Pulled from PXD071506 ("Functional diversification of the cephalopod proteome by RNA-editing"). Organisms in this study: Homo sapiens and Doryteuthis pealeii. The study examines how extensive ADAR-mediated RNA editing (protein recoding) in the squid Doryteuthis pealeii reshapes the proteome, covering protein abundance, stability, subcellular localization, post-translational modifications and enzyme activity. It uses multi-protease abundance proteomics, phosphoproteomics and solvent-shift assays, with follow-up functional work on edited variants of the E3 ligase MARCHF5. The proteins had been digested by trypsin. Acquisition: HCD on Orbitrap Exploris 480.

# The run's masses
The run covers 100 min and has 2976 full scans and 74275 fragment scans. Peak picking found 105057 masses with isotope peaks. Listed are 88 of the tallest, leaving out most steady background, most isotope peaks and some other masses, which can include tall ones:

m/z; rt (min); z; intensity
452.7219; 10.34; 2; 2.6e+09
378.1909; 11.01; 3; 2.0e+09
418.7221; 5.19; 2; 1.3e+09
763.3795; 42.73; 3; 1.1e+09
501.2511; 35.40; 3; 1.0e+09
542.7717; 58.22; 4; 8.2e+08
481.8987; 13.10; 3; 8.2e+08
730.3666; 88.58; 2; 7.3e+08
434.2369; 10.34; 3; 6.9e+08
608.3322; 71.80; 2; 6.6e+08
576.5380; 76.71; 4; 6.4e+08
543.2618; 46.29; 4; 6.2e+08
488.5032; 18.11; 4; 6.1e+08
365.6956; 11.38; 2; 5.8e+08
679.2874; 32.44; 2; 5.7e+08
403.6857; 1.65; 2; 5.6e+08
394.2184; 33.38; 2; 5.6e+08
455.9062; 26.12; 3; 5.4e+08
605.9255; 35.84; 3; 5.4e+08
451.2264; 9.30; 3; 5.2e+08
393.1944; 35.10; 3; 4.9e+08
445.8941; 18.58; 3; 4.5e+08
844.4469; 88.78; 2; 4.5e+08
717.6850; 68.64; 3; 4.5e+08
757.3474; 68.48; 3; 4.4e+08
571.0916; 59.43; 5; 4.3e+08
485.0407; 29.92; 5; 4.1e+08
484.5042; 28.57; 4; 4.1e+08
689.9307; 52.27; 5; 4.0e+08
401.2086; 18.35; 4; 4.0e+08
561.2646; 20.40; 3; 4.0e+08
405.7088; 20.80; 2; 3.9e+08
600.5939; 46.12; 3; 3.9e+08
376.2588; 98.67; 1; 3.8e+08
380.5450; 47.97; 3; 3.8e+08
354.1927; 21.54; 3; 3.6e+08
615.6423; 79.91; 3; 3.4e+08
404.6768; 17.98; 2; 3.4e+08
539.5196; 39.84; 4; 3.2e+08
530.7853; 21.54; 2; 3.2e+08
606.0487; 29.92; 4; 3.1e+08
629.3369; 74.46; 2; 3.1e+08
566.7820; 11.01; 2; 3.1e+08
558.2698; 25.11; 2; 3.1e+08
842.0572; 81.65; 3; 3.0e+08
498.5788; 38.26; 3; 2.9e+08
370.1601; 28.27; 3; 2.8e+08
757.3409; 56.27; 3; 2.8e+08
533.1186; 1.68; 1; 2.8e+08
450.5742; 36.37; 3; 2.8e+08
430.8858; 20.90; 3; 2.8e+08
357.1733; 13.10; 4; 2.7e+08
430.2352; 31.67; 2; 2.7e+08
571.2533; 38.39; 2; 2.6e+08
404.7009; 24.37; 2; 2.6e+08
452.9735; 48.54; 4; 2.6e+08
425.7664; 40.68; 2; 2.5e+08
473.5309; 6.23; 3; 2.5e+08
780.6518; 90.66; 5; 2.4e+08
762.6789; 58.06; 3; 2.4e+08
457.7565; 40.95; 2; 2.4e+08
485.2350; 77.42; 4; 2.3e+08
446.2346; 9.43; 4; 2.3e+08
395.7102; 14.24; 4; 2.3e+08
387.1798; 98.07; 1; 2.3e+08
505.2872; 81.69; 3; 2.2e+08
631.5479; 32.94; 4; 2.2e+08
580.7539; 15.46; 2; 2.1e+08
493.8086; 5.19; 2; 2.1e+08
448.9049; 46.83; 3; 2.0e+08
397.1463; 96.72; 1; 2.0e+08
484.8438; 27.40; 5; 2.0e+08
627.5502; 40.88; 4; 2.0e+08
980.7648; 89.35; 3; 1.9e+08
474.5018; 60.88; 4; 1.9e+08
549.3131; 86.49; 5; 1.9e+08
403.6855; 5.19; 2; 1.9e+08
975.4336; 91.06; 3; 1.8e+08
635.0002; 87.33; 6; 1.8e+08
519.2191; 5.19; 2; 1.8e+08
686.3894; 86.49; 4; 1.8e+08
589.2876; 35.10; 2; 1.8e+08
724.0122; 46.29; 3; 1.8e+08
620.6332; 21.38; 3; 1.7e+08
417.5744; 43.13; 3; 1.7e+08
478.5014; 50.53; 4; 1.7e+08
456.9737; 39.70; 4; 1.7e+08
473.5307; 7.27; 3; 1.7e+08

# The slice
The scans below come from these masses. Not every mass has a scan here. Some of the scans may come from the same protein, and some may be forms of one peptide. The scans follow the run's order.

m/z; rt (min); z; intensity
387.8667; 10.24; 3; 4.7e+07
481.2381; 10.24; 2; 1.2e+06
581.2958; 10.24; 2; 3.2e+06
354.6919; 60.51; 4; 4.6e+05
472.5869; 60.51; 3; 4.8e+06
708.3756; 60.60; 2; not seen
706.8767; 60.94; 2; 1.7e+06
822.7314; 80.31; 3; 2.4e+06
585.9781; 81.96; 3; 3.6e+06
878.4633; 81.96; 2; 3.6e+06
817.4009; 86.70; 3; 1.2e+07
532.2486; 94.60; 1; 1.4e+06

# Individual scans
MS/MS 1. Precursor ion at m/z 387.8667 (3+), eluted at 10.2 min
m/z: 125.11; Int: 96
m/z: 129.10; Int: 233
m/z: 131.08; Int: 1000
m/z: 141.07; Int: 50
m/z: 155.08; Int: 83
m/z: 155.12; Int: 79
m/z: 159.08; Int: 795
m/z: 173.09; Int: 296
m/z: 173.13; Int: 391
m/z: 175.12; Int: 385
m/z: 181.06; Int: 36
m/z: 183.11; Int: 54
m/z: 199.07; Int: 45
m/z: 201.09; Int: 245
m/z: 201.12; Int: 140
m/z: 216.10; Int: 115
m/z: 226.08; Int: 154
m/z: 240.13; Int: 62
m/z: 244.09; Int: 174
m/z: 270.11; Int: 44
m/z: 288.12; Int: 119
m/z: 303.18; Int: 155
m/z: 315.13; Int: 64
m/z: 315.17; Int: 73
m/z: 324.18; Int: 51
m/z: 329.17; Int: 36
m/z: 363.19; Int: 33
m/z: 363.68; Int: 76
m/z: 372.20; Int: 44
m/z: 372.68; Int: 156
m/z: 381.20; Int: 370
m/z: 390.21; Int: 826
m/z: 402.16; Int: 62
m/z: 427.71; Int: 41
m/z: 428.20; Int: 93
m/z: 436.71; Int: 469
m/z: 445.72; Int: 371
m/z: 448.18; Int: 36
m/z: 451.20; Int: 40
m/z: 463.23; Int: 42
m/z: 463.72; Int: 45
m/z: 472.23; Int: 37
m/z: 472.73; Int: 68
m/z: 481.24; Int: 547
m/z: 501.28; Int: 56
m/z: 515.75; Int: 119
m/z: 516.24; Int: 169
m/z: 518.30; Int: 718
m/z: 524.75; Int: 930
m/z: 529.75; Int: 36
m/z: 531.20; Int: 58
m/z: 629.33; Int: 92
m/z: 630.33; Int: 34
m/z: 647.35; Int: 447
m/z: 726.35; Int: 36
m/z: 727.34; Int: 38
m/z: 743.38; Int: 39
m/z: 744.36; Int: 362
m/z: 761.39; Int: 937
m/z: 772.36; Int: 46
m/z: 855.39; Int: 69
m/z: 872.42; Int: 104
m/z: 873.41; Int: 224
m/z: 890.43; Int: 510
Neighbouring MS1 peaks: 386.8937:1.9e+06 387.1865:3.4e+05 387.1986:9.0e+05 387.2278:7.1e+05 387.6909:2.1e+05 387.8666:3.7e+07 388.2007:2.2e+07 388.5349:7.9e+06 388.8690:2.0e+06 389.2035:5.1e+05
Proposed peptide: LSAENEKSQR
Chance of being right: 0.99
Fragment ions: 175.12 -> y1, 303.18 -> y2, 390.21 -> y3, 518.30 -> y4, 647.35 -> y5, 324.18 -> y5^2+, 761.39 -> y6, 381.20 -> y6^2+, 890.43 -> y7, 445.72 -> y7^2+, 481.24 -> y8^2+, 524.75 -> y9^2+, 201.12 -> b2, 372.20 -> y3-18, 501.28 -> y4-17, 629.33 -> y5-18, 315.17 -> y5-18^2+, 743.38 -> y6-18, 744.36 -> y6-17, 372.68 -> y6-17^2+, 872.42 -> y7-18, 873.41 -> y7-17, 436.71 -> y7-18^2+, 472.23 -> y8-18^2+, 472.73 -> y8-17^2+, 515.75 -> y9-18^2+, 516.24 -> y9-17^2+, 183.11 -> b2-18, 173.13 -> a2, 131.08 -> internal-SA-28, 141.07 -> internal-SA-18, 159.08 -> internal-SA, 173.09 -> internal-AE-28, 201.09 -> internal-AE, 216.10 -> internal-SQ, 226.08 -> internal-EN-18, 244.09 -> internal-EN, 270.11 -> internal-SAE-18, 288.12 -> internal-SAE, 315.13 -> internal-AEN, 402.16 -> internal-SAEN

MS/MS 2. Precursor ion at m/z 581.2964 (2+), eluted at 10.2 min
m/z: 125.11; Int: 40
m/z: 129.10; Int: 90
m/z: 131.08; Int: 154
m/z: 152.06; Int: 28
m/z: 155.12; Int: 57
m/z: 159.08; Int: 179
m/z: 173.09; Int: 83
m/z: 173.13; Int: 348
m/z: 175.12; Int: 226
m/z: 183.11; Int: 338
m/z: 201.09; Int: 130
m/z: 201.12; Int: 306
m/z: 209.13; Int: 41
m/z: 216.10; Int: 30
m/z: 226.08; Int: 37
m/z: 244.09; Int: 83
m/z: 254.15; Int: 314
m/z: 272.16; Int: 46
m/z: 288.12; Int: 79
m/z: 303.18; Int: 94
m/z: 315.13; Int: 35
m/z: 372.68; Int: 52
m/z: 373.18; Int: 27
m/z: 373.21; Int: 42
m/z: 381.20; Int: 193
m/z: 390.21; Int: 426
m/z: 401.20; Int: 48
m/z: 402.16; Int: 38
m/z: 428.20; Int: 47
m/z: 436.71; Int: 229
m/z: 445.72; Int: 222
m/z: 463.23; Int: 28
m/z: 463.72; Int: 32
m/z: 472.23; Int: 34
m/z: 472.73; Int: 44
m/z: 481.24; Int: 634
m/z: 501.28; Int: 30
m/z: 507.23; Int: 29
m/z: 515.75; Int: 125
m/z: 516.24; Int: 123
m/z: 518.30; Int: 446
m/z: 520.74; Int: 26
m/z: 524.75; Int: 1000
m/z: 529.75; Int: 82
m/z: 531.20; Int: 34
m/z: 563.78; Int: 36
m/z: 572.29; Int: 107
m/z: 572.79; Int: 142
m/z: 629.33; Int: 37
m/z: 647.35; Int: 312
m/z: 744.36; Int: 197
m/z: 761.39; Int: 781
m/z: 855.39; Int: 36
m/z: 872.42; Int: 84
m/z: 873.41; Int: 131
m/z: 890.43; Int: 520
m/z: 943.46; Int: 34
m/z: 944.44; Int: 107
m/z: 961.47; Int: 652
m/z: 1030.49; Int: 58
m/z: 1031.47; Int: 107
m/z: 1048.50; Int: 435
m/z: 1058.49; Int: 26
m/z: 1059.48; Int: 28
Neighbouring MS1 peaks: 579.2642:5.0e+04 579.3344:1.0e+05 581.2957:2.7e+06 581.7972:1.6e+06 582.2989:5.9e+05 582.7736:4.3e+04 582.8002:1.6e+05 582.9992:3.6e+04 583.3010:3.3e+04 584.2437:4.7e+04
The same neutral mass as scan 1, at another charge and at about the same time. Recurring here: that scan's y4, y5, y6, y6^2+, y7, y7^2+, y8^2+ and y9^2+.
Proposed peptide: LSAENEKSQR
Chance of being right: 0.99
Fragment ions: 175.12 -> y1, 303.18 -> y2, 390.21 -> y3, 518.30 -> y4, 647.35 -> y5, 761.39 -> y6, 381.20 -> y6^2+, 890.43 -> y7, 445.72 -> y7^2+, 961.47 -> y8, 481.24 -> y8^2+, 1048.50 -> y9, 524.75 -> y9^2+, 201.12 -> b2, 272.16 -> b3, 401.20 -> b4, 373.18 -> y3-17, 501.28 -> y4-17, 629.33 -> y5-18, 744.36 -> y6-17, 372.68 -> y6-17^2+, 872.42 -> y7-18, 873.41 -> y7-17, 436.71 -> y7-18^2+, 943.46 -> y8-18, 944.44 -> y8-17, 472.23 -> y8-18^2+, 472.73 -> y8-17^2+, 1030.49 -> y9-18, 1031.47 -> y9-17, 515.75 -> y9-18^2+, 516.24 -> y9-17^2+, 183.11 -> b2-18, 254.15 -> b3-18, 173.13 -> a2, 373.21 -> a4, 572.29 -> precursor-18^2+, 572.79 -> precursor-17^2+, 131.08 -> internal-SA-28, 159.08 -> internal-SA, 173.09 -> internal-AE-28, 201.09 -> internal-AE, 216.10 -> internal-SQ, 226.08 -> internal-EN-18, 244.09 -> internal-EN, 288.12 -> internal-SAE, 315.13 -> internal-AEN, 402.16 -> internal-SAEN

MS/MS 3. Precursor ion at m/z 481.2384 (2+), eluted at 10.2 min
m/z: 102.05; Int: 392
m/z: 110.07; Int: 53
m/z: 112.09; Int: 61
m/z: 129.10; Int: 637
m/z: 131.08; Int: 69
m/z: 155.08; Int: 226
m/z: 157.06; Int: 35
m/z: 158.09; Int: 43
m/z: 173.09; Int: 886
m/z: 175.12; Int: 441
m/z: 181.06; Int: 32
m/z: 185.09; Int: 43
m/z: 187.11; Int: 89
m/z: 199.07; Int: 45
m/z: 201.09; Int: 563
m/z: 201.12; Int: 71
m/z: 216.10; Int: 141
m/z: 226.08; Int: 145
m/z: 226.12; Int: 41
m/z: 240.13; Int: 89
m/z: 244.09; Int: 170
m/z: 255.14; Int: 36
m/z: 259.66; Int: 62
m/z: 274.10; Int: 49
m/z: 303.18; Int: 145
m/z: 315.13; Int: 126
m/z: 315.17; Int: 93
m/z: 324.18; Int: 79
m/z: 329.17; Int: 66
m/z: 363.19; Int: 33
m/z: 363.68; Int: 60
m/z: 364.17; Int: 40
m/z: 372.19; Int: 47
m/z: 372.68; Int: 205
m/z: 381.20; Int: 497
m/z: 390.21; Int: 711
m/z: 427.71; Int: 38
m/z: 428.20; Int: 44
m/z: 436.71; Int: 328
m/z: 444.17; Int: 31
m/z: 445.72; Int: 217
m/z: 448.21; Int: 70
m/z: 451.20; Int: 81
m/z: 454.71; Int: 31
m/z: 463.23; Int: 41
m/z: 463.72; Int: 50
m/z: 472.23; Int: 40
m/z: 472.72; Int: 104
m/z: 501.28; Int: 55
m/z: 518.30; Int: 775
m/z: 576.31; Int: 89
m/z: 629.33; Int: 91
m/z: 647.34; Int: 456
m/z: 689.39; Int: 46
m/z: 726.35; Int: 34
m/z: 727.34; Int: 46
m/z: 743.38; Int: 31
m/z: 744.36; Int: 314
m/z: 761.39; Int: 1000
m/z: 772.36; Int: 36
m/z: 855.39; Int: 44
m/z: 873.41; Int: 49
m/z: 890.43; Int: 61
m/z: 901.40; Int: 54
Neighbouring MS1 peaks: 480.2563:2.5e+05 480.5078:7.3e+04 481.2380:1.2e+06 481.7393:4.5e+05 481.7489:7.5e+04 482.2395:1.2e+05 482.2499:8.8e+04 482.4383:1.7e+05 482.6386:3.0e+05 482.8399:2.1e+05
Relative to scan 2, the neutral mass is about 200.12 Da lighter. The two peak together, so the shorter may have broken off the longer in the ion source. Shared peaks include that scan's y2, y3, y4, y5, y6, y6^2+, y7 and y7^2+. Moved by the same mass: scan 2's b4 to 201.09 (b2 here).
Proposed peptide: AENEKSQR
Chance of being right: 0.99
Fragment ions: 175.12 -> y1, 303.18 -> y2, 390.21 -> y3, 518.30 -> y4, 259.66 -> y4^2+, 647.34 -> y5, 324.18 -> y5^2+, 761.39 -> y6, 381.20 -> y6^2+, 890.43 -> y7, 445.72 -> y7^2+, 201.09 -> b2, 315.13 -> b3, 444.17 -> b4, 158.09 -> y1-17, 501.28 -> y4-17, 629.33 -> y5-18, 315.17 -> y5-18^2+, 743.38 -> y6-18, 744.36 -> y6-17, 372.68 -> y6-17^2+, 873.41 -> y7-17, 436.71 -> y7-18^2+, 173.09 -> a2, 472.23 -> precursor-18^2+, 472.72 -> precursor-17^2+, 216.10 -> internal-SQ, 226.08 -> internal-EN-18, 244.09 -> internal-EN, 102.05 -> imm. E, 112.09 -> imm. R-17

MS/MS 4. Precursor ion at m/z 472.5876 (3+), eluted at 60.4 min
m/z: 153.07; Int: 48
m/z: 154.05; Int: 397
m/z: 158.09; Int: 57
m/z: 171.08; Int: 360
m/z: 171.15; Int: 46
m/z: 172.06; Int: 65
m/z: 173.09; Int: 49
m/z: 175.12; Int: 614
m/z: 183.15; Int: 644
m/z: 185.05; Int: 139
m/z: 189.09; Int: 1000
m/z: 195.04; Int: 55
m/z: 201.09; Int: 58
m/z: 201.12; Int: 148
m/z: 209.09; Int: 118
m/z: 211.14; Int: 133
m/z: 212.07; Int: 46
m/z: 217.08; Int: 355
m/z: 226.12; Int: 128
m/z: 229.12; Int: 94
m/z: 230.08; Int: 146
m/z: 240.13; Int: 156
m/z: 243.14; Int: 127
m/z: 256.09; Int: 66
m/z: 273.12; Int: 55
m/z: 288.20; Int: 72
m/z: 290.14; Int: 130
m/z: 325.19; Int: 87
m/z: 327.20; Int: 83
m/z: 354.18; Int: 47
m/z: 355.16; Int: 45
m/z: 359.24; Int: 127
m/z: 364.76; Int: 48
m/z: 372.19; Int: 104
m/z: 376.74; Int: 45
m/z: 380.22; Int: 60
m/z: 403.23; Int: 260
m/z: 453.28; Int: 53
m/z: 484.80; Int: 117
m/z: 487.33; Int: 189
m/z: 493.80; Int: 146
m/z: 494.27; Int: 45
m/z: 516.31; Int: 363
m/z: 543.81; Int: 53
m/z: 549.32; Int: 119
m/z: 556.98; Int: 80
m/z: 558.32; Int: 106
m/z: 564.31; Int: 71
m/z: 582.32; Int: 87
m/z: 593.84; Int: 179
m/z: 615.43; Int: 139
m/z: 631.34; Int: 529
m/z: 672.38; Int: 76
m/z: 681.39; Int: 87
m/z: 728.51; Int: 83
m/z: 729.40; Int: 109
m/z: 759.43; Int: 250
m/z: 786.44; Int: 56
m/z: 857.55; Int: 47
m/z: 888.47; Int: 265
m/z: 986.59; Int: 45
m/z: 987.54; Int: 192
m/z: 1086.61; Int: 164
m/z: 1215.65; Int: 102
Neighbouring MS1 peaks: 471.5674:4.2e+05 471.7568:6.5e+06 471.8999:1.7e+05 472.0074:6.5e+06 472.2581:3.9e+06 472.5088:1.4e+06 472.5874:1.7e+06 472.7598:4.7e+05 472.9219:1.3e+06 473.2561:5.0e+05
Proposed peptide: DNAEEELKKALR
Chance of being right: 0.99
Fragment ions: 175.12 -> y1, 288.20 -> y2, 359.24 -> y3, 487.33 -> y4, 615.43 -> y5, 728.51 -> y6, 364.76 -> y6^2+, 857.55 -> y7, 986.59 -> y8, 493.80 -> y8^2+, 558.32 -> y9^2+, 593.84 -> y10^2+, 230.08 -> b2, 158.09 -> y1-17, 484.80 -> y8-18^2+, 549.32 -> y9-18^2+, 212.07 -> b2-18, 273.12 -> a3

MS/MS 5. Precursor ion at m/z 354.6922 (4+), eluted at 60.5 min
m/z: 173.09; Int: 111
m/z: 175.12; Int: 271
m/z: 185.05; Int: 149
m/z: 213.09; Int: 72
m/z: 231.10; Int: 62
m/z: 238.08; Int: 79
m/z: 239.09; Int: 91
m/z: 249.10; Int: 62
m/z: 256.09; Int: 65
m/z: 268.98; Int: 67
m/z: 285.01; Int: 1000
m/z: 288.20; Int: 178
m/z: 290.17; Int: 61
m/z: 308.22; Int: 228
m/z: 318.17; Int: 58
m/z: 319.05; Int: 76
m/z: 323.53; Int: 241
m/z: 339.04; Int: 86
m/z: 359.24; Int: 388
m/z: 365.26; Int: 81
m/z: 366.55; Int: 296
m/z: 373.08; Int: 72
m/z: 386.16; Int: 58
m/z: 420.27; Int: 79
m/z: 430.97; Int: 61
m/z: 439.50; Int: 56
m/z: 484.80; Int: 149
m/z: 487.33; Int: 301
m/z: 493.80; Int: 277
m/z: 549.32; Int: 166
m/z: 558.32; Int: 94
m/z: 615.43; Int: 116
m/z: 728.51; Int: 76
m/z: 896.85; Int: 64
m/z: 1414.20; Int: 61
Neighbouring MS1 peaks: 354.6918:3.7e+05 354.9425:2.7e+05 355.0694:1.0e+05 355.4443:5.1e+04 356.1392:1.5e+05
The same neutral mass as scan 4, at another charge and at about the same time. The peaks in common include scan 4's y1, y2, y3, y4, y5, y6, y8^2+ and y9^2+.
Proposed peptide: DNAEEELKKALR
Chance of being right: 0.99
Fragment ions: 175.12 -> y1, 288.20 -> y2, 359.24 -> y3, 487.33 -> y4, 615.43 -> y5, 308.22 -> y5^2+, 728.51 -> y6, 493.80 -> y8^2+, 558.32 -> y9^2+, 420.27 -> y7-18^2+, 484.80 -> y8-18^2+, 549.32 -> y9-18^2+

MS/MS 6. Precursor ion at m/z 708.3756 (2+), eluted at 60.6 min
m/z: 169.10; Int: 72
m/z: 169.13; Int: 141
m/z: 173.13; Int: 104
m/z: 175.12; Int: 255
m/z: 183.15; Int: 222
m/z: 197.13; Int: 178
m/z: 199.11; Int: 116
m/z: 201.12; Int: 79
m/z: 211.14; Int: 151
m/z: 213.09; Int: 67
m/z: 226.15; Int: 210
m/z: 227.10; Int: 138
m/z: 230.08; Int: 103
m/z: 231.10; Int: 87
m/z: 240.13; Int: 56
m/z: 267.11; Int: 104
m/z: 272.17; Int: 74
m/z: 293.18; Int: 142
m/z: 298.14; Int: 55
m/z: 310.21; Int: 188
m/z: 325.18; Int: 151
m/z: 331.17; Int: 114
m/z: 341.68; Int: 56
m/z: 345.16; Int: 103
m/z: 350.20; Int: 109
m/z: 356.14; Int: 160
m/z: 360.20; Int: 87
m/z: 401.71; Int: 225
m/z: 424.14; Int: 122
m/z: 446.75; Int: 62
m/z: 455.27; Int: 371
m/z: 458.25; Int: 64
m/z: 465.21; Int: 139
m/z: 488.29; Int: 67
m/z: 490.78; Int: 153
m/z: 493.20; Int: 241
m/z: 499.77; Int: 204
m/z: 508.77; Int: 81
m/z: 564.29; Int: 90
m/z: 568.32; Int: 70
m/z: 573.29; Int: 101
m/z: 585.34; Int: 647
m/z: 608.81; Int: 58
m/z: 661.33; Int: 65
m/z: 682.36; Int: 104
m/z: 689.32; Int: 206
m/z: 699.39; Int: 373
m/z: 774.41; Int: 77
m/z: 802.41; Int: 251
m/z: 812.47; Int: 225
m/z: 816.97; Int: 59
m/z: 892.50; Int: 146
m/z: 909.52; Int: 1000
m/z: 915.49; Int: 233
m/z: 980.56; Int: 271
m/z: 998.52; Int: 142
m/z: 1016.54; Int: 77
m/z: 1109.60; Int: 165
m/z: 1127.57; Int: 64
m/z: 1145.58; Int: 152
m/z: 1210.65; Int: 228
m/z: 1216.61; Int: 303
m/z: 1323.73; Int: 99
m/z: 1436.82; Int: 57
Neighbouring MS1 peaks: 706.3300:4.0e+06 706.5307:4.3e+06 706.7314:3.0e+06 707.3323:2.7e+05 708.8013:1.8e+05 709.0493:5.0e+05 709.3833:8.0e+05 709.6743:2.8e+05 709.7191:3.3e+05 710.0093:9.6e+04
Proposed peptide: DNAEEELKKALR
Chance of being right: 0.90
Fragment ions: 175.12 -> y1, 230.08 -> b2, 465.21 -> b8^2+

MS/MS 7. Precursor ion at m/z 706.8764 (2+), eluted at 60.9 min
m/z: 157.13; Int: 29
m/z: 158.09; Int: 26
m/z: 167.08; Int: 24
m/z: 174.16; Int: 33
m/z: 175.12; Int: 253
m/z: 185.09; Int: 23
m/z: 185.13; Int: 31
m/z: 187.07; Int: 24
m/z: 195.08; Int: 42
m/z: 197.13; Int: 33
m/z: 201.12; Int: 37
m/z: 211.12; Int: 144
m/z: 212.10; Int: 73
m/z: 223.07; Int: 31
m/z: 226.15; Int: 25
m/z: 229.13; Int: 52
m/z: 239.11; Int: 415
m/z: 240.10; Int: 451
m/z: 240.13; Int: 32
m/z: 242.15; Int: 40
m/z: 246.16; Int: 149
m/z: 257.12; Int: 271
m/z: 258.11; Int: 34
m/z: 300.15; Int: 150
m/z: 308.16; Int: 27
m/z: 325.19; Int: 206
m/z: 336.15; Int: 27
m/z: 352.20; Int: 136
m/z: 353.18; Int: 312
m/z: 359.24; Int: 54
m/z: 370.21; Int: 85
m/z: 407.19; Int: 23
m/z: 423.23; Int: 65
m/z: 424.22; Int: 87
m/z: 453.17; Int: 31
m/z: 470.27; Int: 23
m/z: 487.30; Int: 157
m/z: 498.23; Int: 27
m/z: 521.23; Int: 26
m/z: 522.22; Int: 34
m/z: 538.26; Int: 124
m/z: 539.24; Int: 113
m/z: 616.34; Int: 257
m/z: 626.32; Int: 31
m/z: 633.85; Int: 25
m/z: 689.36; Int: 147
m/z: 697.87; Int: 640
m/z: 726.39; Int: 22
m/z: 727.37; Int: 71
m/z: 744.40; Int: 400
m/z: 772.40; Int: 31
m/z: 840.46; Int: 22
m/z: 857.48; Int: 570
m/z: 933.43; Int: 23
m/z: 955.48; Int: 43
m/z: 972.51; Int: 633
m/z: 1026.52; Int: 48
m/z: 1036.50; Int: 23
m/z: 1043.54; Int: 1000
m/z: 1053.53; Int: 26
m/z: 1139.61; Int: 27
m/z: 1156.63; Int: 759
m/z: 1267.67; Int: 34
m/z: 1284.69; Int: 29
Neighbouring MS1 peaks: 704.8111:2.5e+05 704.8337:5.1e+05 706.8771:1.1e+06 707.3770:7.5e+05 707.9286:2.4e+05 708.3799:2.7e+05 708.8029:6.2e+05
Proposed peptide: QQIADLQEQIAR
Chance of being right: 0.99
Fragment ions: 175.12 -> y1, 246.16 -> y2, 359.24 -> y3, 487.30 -> y4, 616.34 -> y5, 744.40 -> y6, 857.48 -> y7, 972.51 -> y8, 1043.54 -> y9, 1156.63 -> y10, 1284.69 -> y11, 257.12 -> b2, 370.21 -> b3, 158.09 -> y1-17, 470.27 -> y4-17, 726.39 -> y6-18, 727.37 -> y6-17, 840.46 -> y7-17, 955.48 -> y8-17, 1026.52 -> y9-17, 1139.61 -> y10-17, 1267.67 -> y11-17, 633.85 -> y11-18^2+, 239.11 -> b2-18, 240.10 -> b2-17, 352.20 -> b3-18, 353.18 -> b3-17, 423.23 -> b4-18, 424.22 -> b4-17, 538.26 -> b5-18, 539.24 -> b5-17, 1036.50 -> b9-18, 229.13 -> a2, 697.87 -> precursor-18^2+, 157.13 -> internal-IA-28, 185.13 -> internal-IA, 187.07 -> internal-AD, 242.15 -> internal-QI, 258.11 -> internal-QE, 300.15 -> internal-IAD

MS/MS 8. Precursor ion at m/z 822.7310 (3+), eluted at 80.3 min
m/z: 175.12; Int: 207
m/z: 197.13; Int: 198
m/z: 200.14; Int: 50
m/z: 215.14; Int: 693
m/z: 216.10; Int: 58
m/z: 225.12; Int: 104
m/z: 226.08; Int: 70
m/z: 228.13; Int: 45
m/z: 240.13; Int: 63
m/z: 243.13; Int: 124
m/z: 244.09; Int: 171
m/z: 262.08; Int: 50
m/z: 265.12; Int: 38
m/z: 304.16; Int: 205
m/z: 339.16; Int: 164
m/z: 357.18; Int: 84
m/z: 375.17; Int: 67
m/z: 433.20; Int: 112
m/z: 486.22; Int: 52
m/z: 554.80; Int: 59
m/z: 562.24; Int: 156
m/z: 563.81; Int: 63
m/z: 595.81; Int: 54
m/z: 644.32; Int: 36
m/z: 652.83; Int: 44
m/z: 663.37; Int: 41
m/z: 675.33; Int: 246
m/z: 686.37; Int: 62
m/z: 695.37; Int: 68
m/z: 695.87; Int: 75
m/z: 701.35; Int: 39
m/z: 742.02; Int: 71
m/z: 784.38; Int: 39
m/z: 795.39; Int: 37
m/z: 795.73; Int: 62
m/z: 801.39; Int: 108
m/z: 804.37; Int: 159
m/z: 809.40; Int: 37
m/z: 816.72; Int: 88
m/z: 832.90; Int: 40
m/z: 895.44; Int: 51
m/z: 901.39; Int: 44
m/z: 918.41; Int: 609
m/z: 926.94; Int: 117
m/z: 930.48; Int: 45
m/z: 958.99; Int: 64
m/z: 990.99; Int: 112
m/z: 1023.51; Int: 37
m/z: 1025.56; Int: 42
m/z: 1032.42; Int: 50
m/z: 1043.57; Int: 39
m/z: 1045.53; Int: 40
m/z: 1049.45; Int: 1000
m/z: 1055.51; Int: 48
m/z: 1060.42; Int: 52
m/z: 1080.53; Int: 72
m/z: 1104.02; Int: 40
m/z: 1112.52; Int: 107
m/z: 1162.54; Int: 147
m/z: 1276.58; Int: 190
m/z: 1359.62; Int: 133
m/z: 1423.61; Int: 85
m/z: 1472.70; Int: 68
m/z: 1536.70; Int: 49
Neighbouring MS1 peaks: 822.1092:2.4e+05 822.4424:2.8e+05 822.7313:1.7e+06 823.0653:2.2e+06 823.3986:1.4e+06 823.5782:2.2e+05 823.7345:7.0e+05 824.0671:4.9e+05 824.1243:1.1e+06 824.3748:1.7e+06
Proposed peptide: EINEKSTKIM[+15.9949]NIMNELEEER
Chance of being right: 0.99
Fragment ions: 175.12 -> y1, 304.16 -> y2, 433.20 -> y3, 562.24 -> y4, 675.33 -> y5, 804.37 -> y6, 918.41 -> y7, 1049.45 -> y8, 1162.54 -> y9, 1276.58 -> y10, 1423.61 -> y11, 1536.70 -> y12, 832.90 -> y13^2+, 926.94 -> y15^2+, 990.99 -> y16^2+, 1055.51 -> y17^2+, 1112.52 -> y18^2+, 742.02 -> y18^3+, 243.13 -> b2, 357.18 -> b3, 486.22 -> b4, 701.35 -> b6, 930.48 -> b8, 1043.57 -> b9, 595.81 -> b10^2+, 652.83 -> b11^2+, 901.39 -> y7-17, 1032.42 -> y8-17, 1359.62 -> y11-64, 1472.70 -> y12-64, 958.99 -> y16-64^2+, 1023.51 -> y17-64^2+, 1080.53 -> y18-64^2+, 1104.02 -> y18-17^2+, 225.12 -> b2-18, 339.16 -> b3-18, 784.38 -> b7-18, 1025.56 -> b9-18, 644.32 -> b11-17^2+, 215.14 -> a2, 801.39 -> precursor-64^3+, 816.72 -> precursor-18^3+, 200.14 -> internal-IN-28, 216.10 -> internal-NE-28, 226.08 -> internal-NE-18, 228.13 -> internal-IN, 244.09 -> internal-NE, 262.08 -> internal-M[+15.9949]N, 375.17 -> internal-IM[+15.9949]N

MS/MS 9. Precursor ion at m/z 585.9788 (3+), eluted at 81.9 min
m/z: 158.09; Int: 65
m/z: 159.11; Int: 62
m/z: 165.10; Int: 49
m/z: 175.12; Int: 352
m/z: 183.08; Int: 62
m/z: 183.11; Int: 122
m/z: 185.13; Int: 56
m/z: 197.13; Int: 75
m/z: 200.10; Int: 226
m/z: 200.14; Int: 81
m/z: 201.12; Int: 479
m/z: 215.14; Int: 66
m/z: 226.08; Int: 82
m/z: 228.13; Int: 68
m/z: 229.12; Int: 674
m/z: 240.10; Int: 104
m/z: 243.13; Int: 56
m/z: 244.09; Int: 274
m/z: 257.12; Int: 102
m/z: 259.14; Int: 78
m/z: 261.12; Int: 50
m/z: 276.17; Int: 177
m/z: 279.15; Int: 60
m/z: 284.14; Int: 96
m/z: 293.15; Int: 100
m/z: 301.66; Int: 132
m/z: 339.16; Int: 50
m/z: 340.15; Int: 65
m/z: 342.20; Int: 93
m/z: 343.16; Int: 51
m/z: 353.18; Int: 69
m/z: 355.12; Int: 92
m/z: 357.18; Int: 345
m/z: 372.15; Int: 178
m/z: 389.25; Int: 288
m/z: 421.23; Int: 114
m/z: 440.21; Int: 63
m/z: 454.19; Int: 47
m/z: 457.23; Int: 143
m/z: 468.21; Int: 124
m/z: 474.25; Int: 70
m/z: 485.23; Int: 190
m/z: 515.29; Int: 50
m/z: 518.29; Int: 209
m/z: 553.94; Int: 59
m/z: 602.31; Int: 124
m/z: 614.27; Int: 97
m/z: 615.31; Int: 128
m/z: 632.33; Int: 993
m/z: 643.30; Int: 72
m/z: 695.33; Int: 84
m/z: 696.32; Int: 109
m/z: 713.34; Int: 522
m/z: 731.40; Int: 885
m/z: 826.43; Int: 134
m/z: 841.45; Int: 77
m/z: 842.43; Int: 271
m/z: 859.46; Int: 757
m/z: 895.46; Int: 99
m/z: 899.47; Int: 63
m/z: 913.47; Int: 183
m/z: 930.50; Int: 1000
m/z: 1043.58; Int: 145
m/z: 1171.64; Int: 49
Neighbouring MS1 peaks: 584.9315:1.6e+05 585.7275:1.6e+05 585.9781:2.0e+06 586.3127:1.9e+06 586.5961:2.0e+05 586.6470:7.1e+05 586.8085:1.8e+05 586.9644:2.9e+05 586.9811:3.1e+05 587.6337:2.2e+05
Proposed peptide: VELDQQIAQVNELTR
Chance of being right: 0.99
Fragment ions: 175.12 -> y1, 276.17 -> y2, 389.25 -> y3, 518.29 -> y4, 632.33 -> y5, 731.40 -> y6, 859.46 -> y7, 930.50 -> y8, 1043.58 -> y9, 1171.64 -> y10, 229.12 -> b2, 342.20 -> b3, 457.23 -> b4, 713.34 -> b6, 826.43 -> b7, 158.09 -> y1-17, 259.14 -> y2-17, 615.31 -> y5-17, 841.45 -> y7-18, 842.43 -> y7-17, 421.23 -> y7-18^2+, 913.47 -> y8-17, 695.33 -> b6-18, 696.32 -> b6-17, 201.12 -> a2, 185.13 -> internal-IA, 197.13 -> internal-LT-18, 200.10 -> internal-AQ, 200.14 -> internal-QV-28, 215.14 -> internal-LT, 228.13 -> internal-QV, 243.13 -> internal-EL, 244.09 -> internal-DQ, 257.12 -> internal-QQ, 343.16 -> internal-VNE, 357.18 -> internal-LDQ, 372.15 -> internal-DQQ, 485.23 -> internal-LDQQ

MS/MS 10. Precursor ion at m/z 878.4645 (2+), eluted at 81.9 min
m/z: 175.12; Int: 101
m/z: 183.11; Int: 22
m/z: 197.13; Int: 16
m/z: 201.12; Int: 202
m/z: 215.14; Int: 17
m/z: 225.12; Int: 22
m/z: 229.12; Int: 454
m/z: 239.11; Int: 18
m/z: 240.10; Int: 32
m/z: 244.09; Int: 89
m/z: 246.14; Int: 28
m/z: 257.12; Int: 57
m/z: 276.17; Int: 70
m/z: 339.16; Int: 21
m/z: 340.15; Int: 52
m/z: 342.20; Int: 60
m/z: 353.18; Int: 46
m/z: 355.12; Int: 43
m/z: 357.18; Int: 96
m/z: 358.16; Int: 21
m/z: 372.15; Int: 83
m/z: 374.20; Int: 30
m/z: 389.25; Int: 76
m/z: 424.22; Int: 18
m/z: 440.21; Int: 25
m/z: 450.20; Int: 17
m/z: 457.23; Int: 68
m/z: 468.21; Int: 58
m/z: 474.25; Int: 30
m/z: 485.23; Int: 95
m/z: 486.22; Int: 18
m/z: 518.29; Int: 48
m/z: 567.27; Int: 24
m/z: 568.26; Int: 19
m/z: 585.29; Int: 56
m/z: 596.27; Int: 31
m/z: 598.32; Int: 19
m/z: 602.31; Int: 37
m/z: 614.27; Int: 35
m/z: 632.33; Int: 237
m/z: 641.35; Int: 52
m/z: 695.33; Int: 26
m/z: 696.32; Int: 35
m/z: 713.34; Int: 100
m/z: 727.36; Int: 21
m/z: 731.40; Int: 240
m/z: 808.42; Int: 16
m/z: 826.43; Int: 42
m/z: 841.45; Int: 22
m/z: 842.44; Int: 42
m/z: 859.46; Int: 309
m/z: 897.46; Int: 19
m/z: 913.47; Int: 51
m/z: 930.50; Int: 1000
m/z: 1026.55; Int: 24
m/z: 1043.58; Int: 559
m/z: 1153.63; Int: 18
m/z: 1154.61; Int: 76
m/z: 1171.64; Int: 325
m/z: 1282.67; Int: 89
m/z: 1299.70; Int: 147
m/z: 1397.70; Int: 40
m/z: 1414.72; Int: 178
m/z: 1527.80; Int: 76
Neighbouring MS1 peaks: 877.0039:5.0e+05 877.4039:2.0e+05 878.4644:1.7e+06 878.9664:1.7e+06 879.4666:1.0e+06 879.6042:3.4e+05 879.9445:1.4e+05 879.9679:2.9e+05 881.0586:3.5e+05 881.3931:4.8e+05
The same neutral mass as scan 9, in a different charge state and at about the same time. Shared peaks include scan 9's y3, y4, y5, y6, y7, y8, y9 and y10.
Proposed peptide: VELDQQIAQVNELTR
Chance of being right: 0.99
Fragment ions: 175.12 -> y1, 276.17 -> y2, 389.25 -> y3, 518.29 -> y4, 632.33 -> y5, 731.40 -> y6, 859.46 -> y7, 930.50 -> y8, 1043.58 -> y9, 1171.64 -> y10, 1299.70 -> y11, 1414.72 -> y12, 1527.80 -> y13, 229.12 -> b2, 342.20 -> b3, 457.23 -> b4, 585.29 -> b5, 713.34 -> b6, 826.43 -> b7, 897.46 -> b8, 841.45 -> y7-18, 842.44 -> y7-17, 913.47 -> y8-17, 1026.55 -> y9-17, 1153.63 -> y10-18, 1154.61 -> y10-17, 1282.67 -> y11-17, 641.35 -> y11-18^2+, 1397.70 -> y12-17, 567.27 -> b5-18, 568.26 -> b5-17, 695.33 -> b6-18, 696.32 -> b6-17, 808.42 -> b7-18, 201.12 -> a2, 197.13 -> internal-LT-18, 215.14 -> internal-LT, 244.09 -> internal-DQ, 257.12 -> internal-QQ, 340.15 -> internal-ELD-18, 357.18 -> internal-LDQ, 358.16 -> internal-ELD, 372.15 -> internal-DQQ, 485.23 -> internal-LDQQ, 486.22 -> internal-ELDQ

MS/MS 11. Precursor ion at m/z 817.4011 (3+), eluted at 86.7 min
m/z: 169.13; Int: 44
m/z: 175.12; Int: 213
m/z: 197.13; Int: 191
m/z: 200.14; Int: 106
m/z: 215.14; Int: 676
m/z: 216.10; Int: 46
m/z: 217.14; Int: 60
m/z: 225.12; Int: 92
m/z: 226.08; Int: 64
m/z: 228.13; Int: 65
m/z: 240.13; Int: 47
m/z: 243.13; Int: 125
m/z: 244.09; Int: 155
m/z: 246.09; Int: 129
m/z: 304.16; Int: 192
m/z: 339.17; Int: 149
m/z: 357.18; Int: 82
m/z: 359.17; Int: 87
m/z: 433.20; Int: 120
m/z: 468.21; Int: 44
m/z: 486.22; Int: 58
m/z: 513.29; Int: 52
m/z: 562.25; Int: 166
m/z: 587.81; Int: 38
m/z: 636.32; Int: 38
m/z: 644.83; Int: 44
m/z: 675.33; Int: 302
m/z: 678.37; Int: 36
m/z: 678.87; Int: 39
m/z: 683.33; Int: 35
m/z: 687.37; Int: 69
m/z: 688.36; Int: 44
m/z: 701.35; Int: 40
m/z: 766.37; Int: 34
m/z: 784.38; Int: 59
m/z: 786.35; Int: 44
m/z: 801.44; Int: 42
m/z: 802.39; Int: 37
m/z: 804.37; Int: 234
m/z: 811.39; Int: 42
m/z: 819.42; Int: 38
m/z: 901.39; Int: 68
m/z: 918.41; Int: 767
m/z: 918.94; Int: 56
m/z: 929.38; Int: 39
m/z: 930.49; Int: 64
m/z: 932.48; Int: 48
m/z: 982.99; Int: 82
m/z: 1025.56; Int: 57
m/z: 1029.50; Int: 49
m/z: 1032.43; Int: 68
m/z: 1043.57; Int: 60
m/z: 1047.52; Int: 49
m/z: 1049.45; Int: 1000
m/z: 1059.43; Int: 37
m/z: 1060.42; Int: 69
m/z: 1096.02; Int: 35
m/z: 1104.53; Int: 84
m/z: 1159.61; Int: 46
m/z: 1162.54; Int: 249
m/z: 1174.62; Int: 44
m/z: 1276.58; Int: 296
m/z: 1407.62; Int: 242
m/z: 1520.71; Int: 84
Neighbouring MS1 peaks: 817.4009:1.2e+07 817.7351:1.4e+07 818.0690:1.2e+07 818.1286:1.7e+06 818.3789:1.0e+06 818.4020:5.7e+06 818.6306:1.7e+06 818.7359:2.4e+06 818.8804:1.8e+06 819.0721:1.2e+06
Compared with scan 8, this peptide measures about 15.99 Da lighter. The peaks in common include that scan's y3, y4, y5, y6, y7, y8, y9 and y10. Moved by the same mass, divided by the ion's charge: that scan's b10^2+ to 587.81, b11^2+ to 644.83, y11 to 1407.62, y12 to 1520.71, y15^2+ to 918.94.
Proposed peptide: EINEKSTKIMNIMNELEEER
Chance of being right: 0.99
Fragment ions: 175.12 -> y1, 304.16 -> y2, 433.20 -> y3, 562.25 -> y4, 675.33 -> y5, 804.37 -> y6, 918.41 -> y7, 1049.45 -> y8, 1162.54 -> y9, 1276.58 -> y10, 1407.62 -> y11, 1520.71 -> y12, 918.94 -> y15^2+, 982.99 -> y16^2+, 1047.52 -> y17^2+, 1104.53 -> y18^2+, 243.13 -> b2, 357.18 -> b3, 486.22 -> b4, 802.39 -> b7, 930.49 -> b8, 1043.57 -> b9, 1174.62 -> b10, 587.81 -> b10^2+, 644.83 -> b11^2+, 901.39 -> y7-17, 1032.43 -> y8-17, 1096.02 -> y18-17^2+, 225.12 -> b2-18, 339.17 -> b3-18, 468.21 -> b4-18, 683.33 -> b6-18, 784.38 -> b7-18, 1025.56 -> b9-18, 513.29 -> b9-18^2+, 636.32 -> b11-17^2+, 215.14 -> a2, 811.39 -> precursor-18^3+, 200.14 -> internal-IN-28, 216.10 -> internal-NE-28, 226.08 -> internal-NE-18, 228.13 -> internal-IN, 244.09 -> internal-NE, 246.09 -> internal-MN, 359.17 -> internal-IMN

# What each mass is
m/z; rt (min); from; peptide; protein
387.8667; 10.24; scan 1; LSAENEKSQR; Non-muscle myosin II heavy chain (Q8SWQ7)
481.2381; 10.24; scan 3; AENEKSQR; Non-muscle myosin II heavy chain (Q8SWQ7)
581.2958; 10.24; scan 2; LSAENEKSQR; Non-muscle myosin II heavy chain (Q8SWQ7)
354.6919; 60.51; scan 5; DNAEEELKKALR; Non-muscle myosin II heavy chain (Q8SWQ7)
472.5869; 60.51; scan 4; DNAEEELKKALR; Non-muscle myosin II heavy chain (Q8SWQ7)
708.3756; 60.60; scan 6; DNAEEELKKALR; Non-muscle myosin II heavy chain (Q8SWQ7)
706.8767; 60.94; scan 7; QQIADLQEQIAR; Non-muscle myosin II heavy chain (Q8SWQ7)
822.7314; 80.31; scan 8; EINEKSTKIM[+15.9949]NIMNELEEER; Non-muscle myosin II heavy chain (Q8SWQ7)
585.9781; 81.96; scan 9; VELDQQIAQVNELTR; Non-muscle myosin II heavy chain (Q8SWQ7)
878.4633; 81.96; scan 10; VELDQQIAQVNELTR; Non-muscle myosin II heavy chain (Q8SWQ7)
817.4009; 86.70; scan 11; EINEKSTKIMNIMNELEEER; Non-muscle myosin II heavy chain (Q8SWQ7)
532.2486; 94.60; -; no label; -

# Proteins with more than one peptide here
- Scans 1, 2, 3, 4, 5, 6, 7, 8, 9, 10 and 11: 6 peptides of Non-muscle myosin II heavy chain (Q8SWQ7, Doryteuthis pealeii). These scans cover residues 1389-1400, 1407-1418, 1435-1449 and 1468-1497 of its 1964 residues.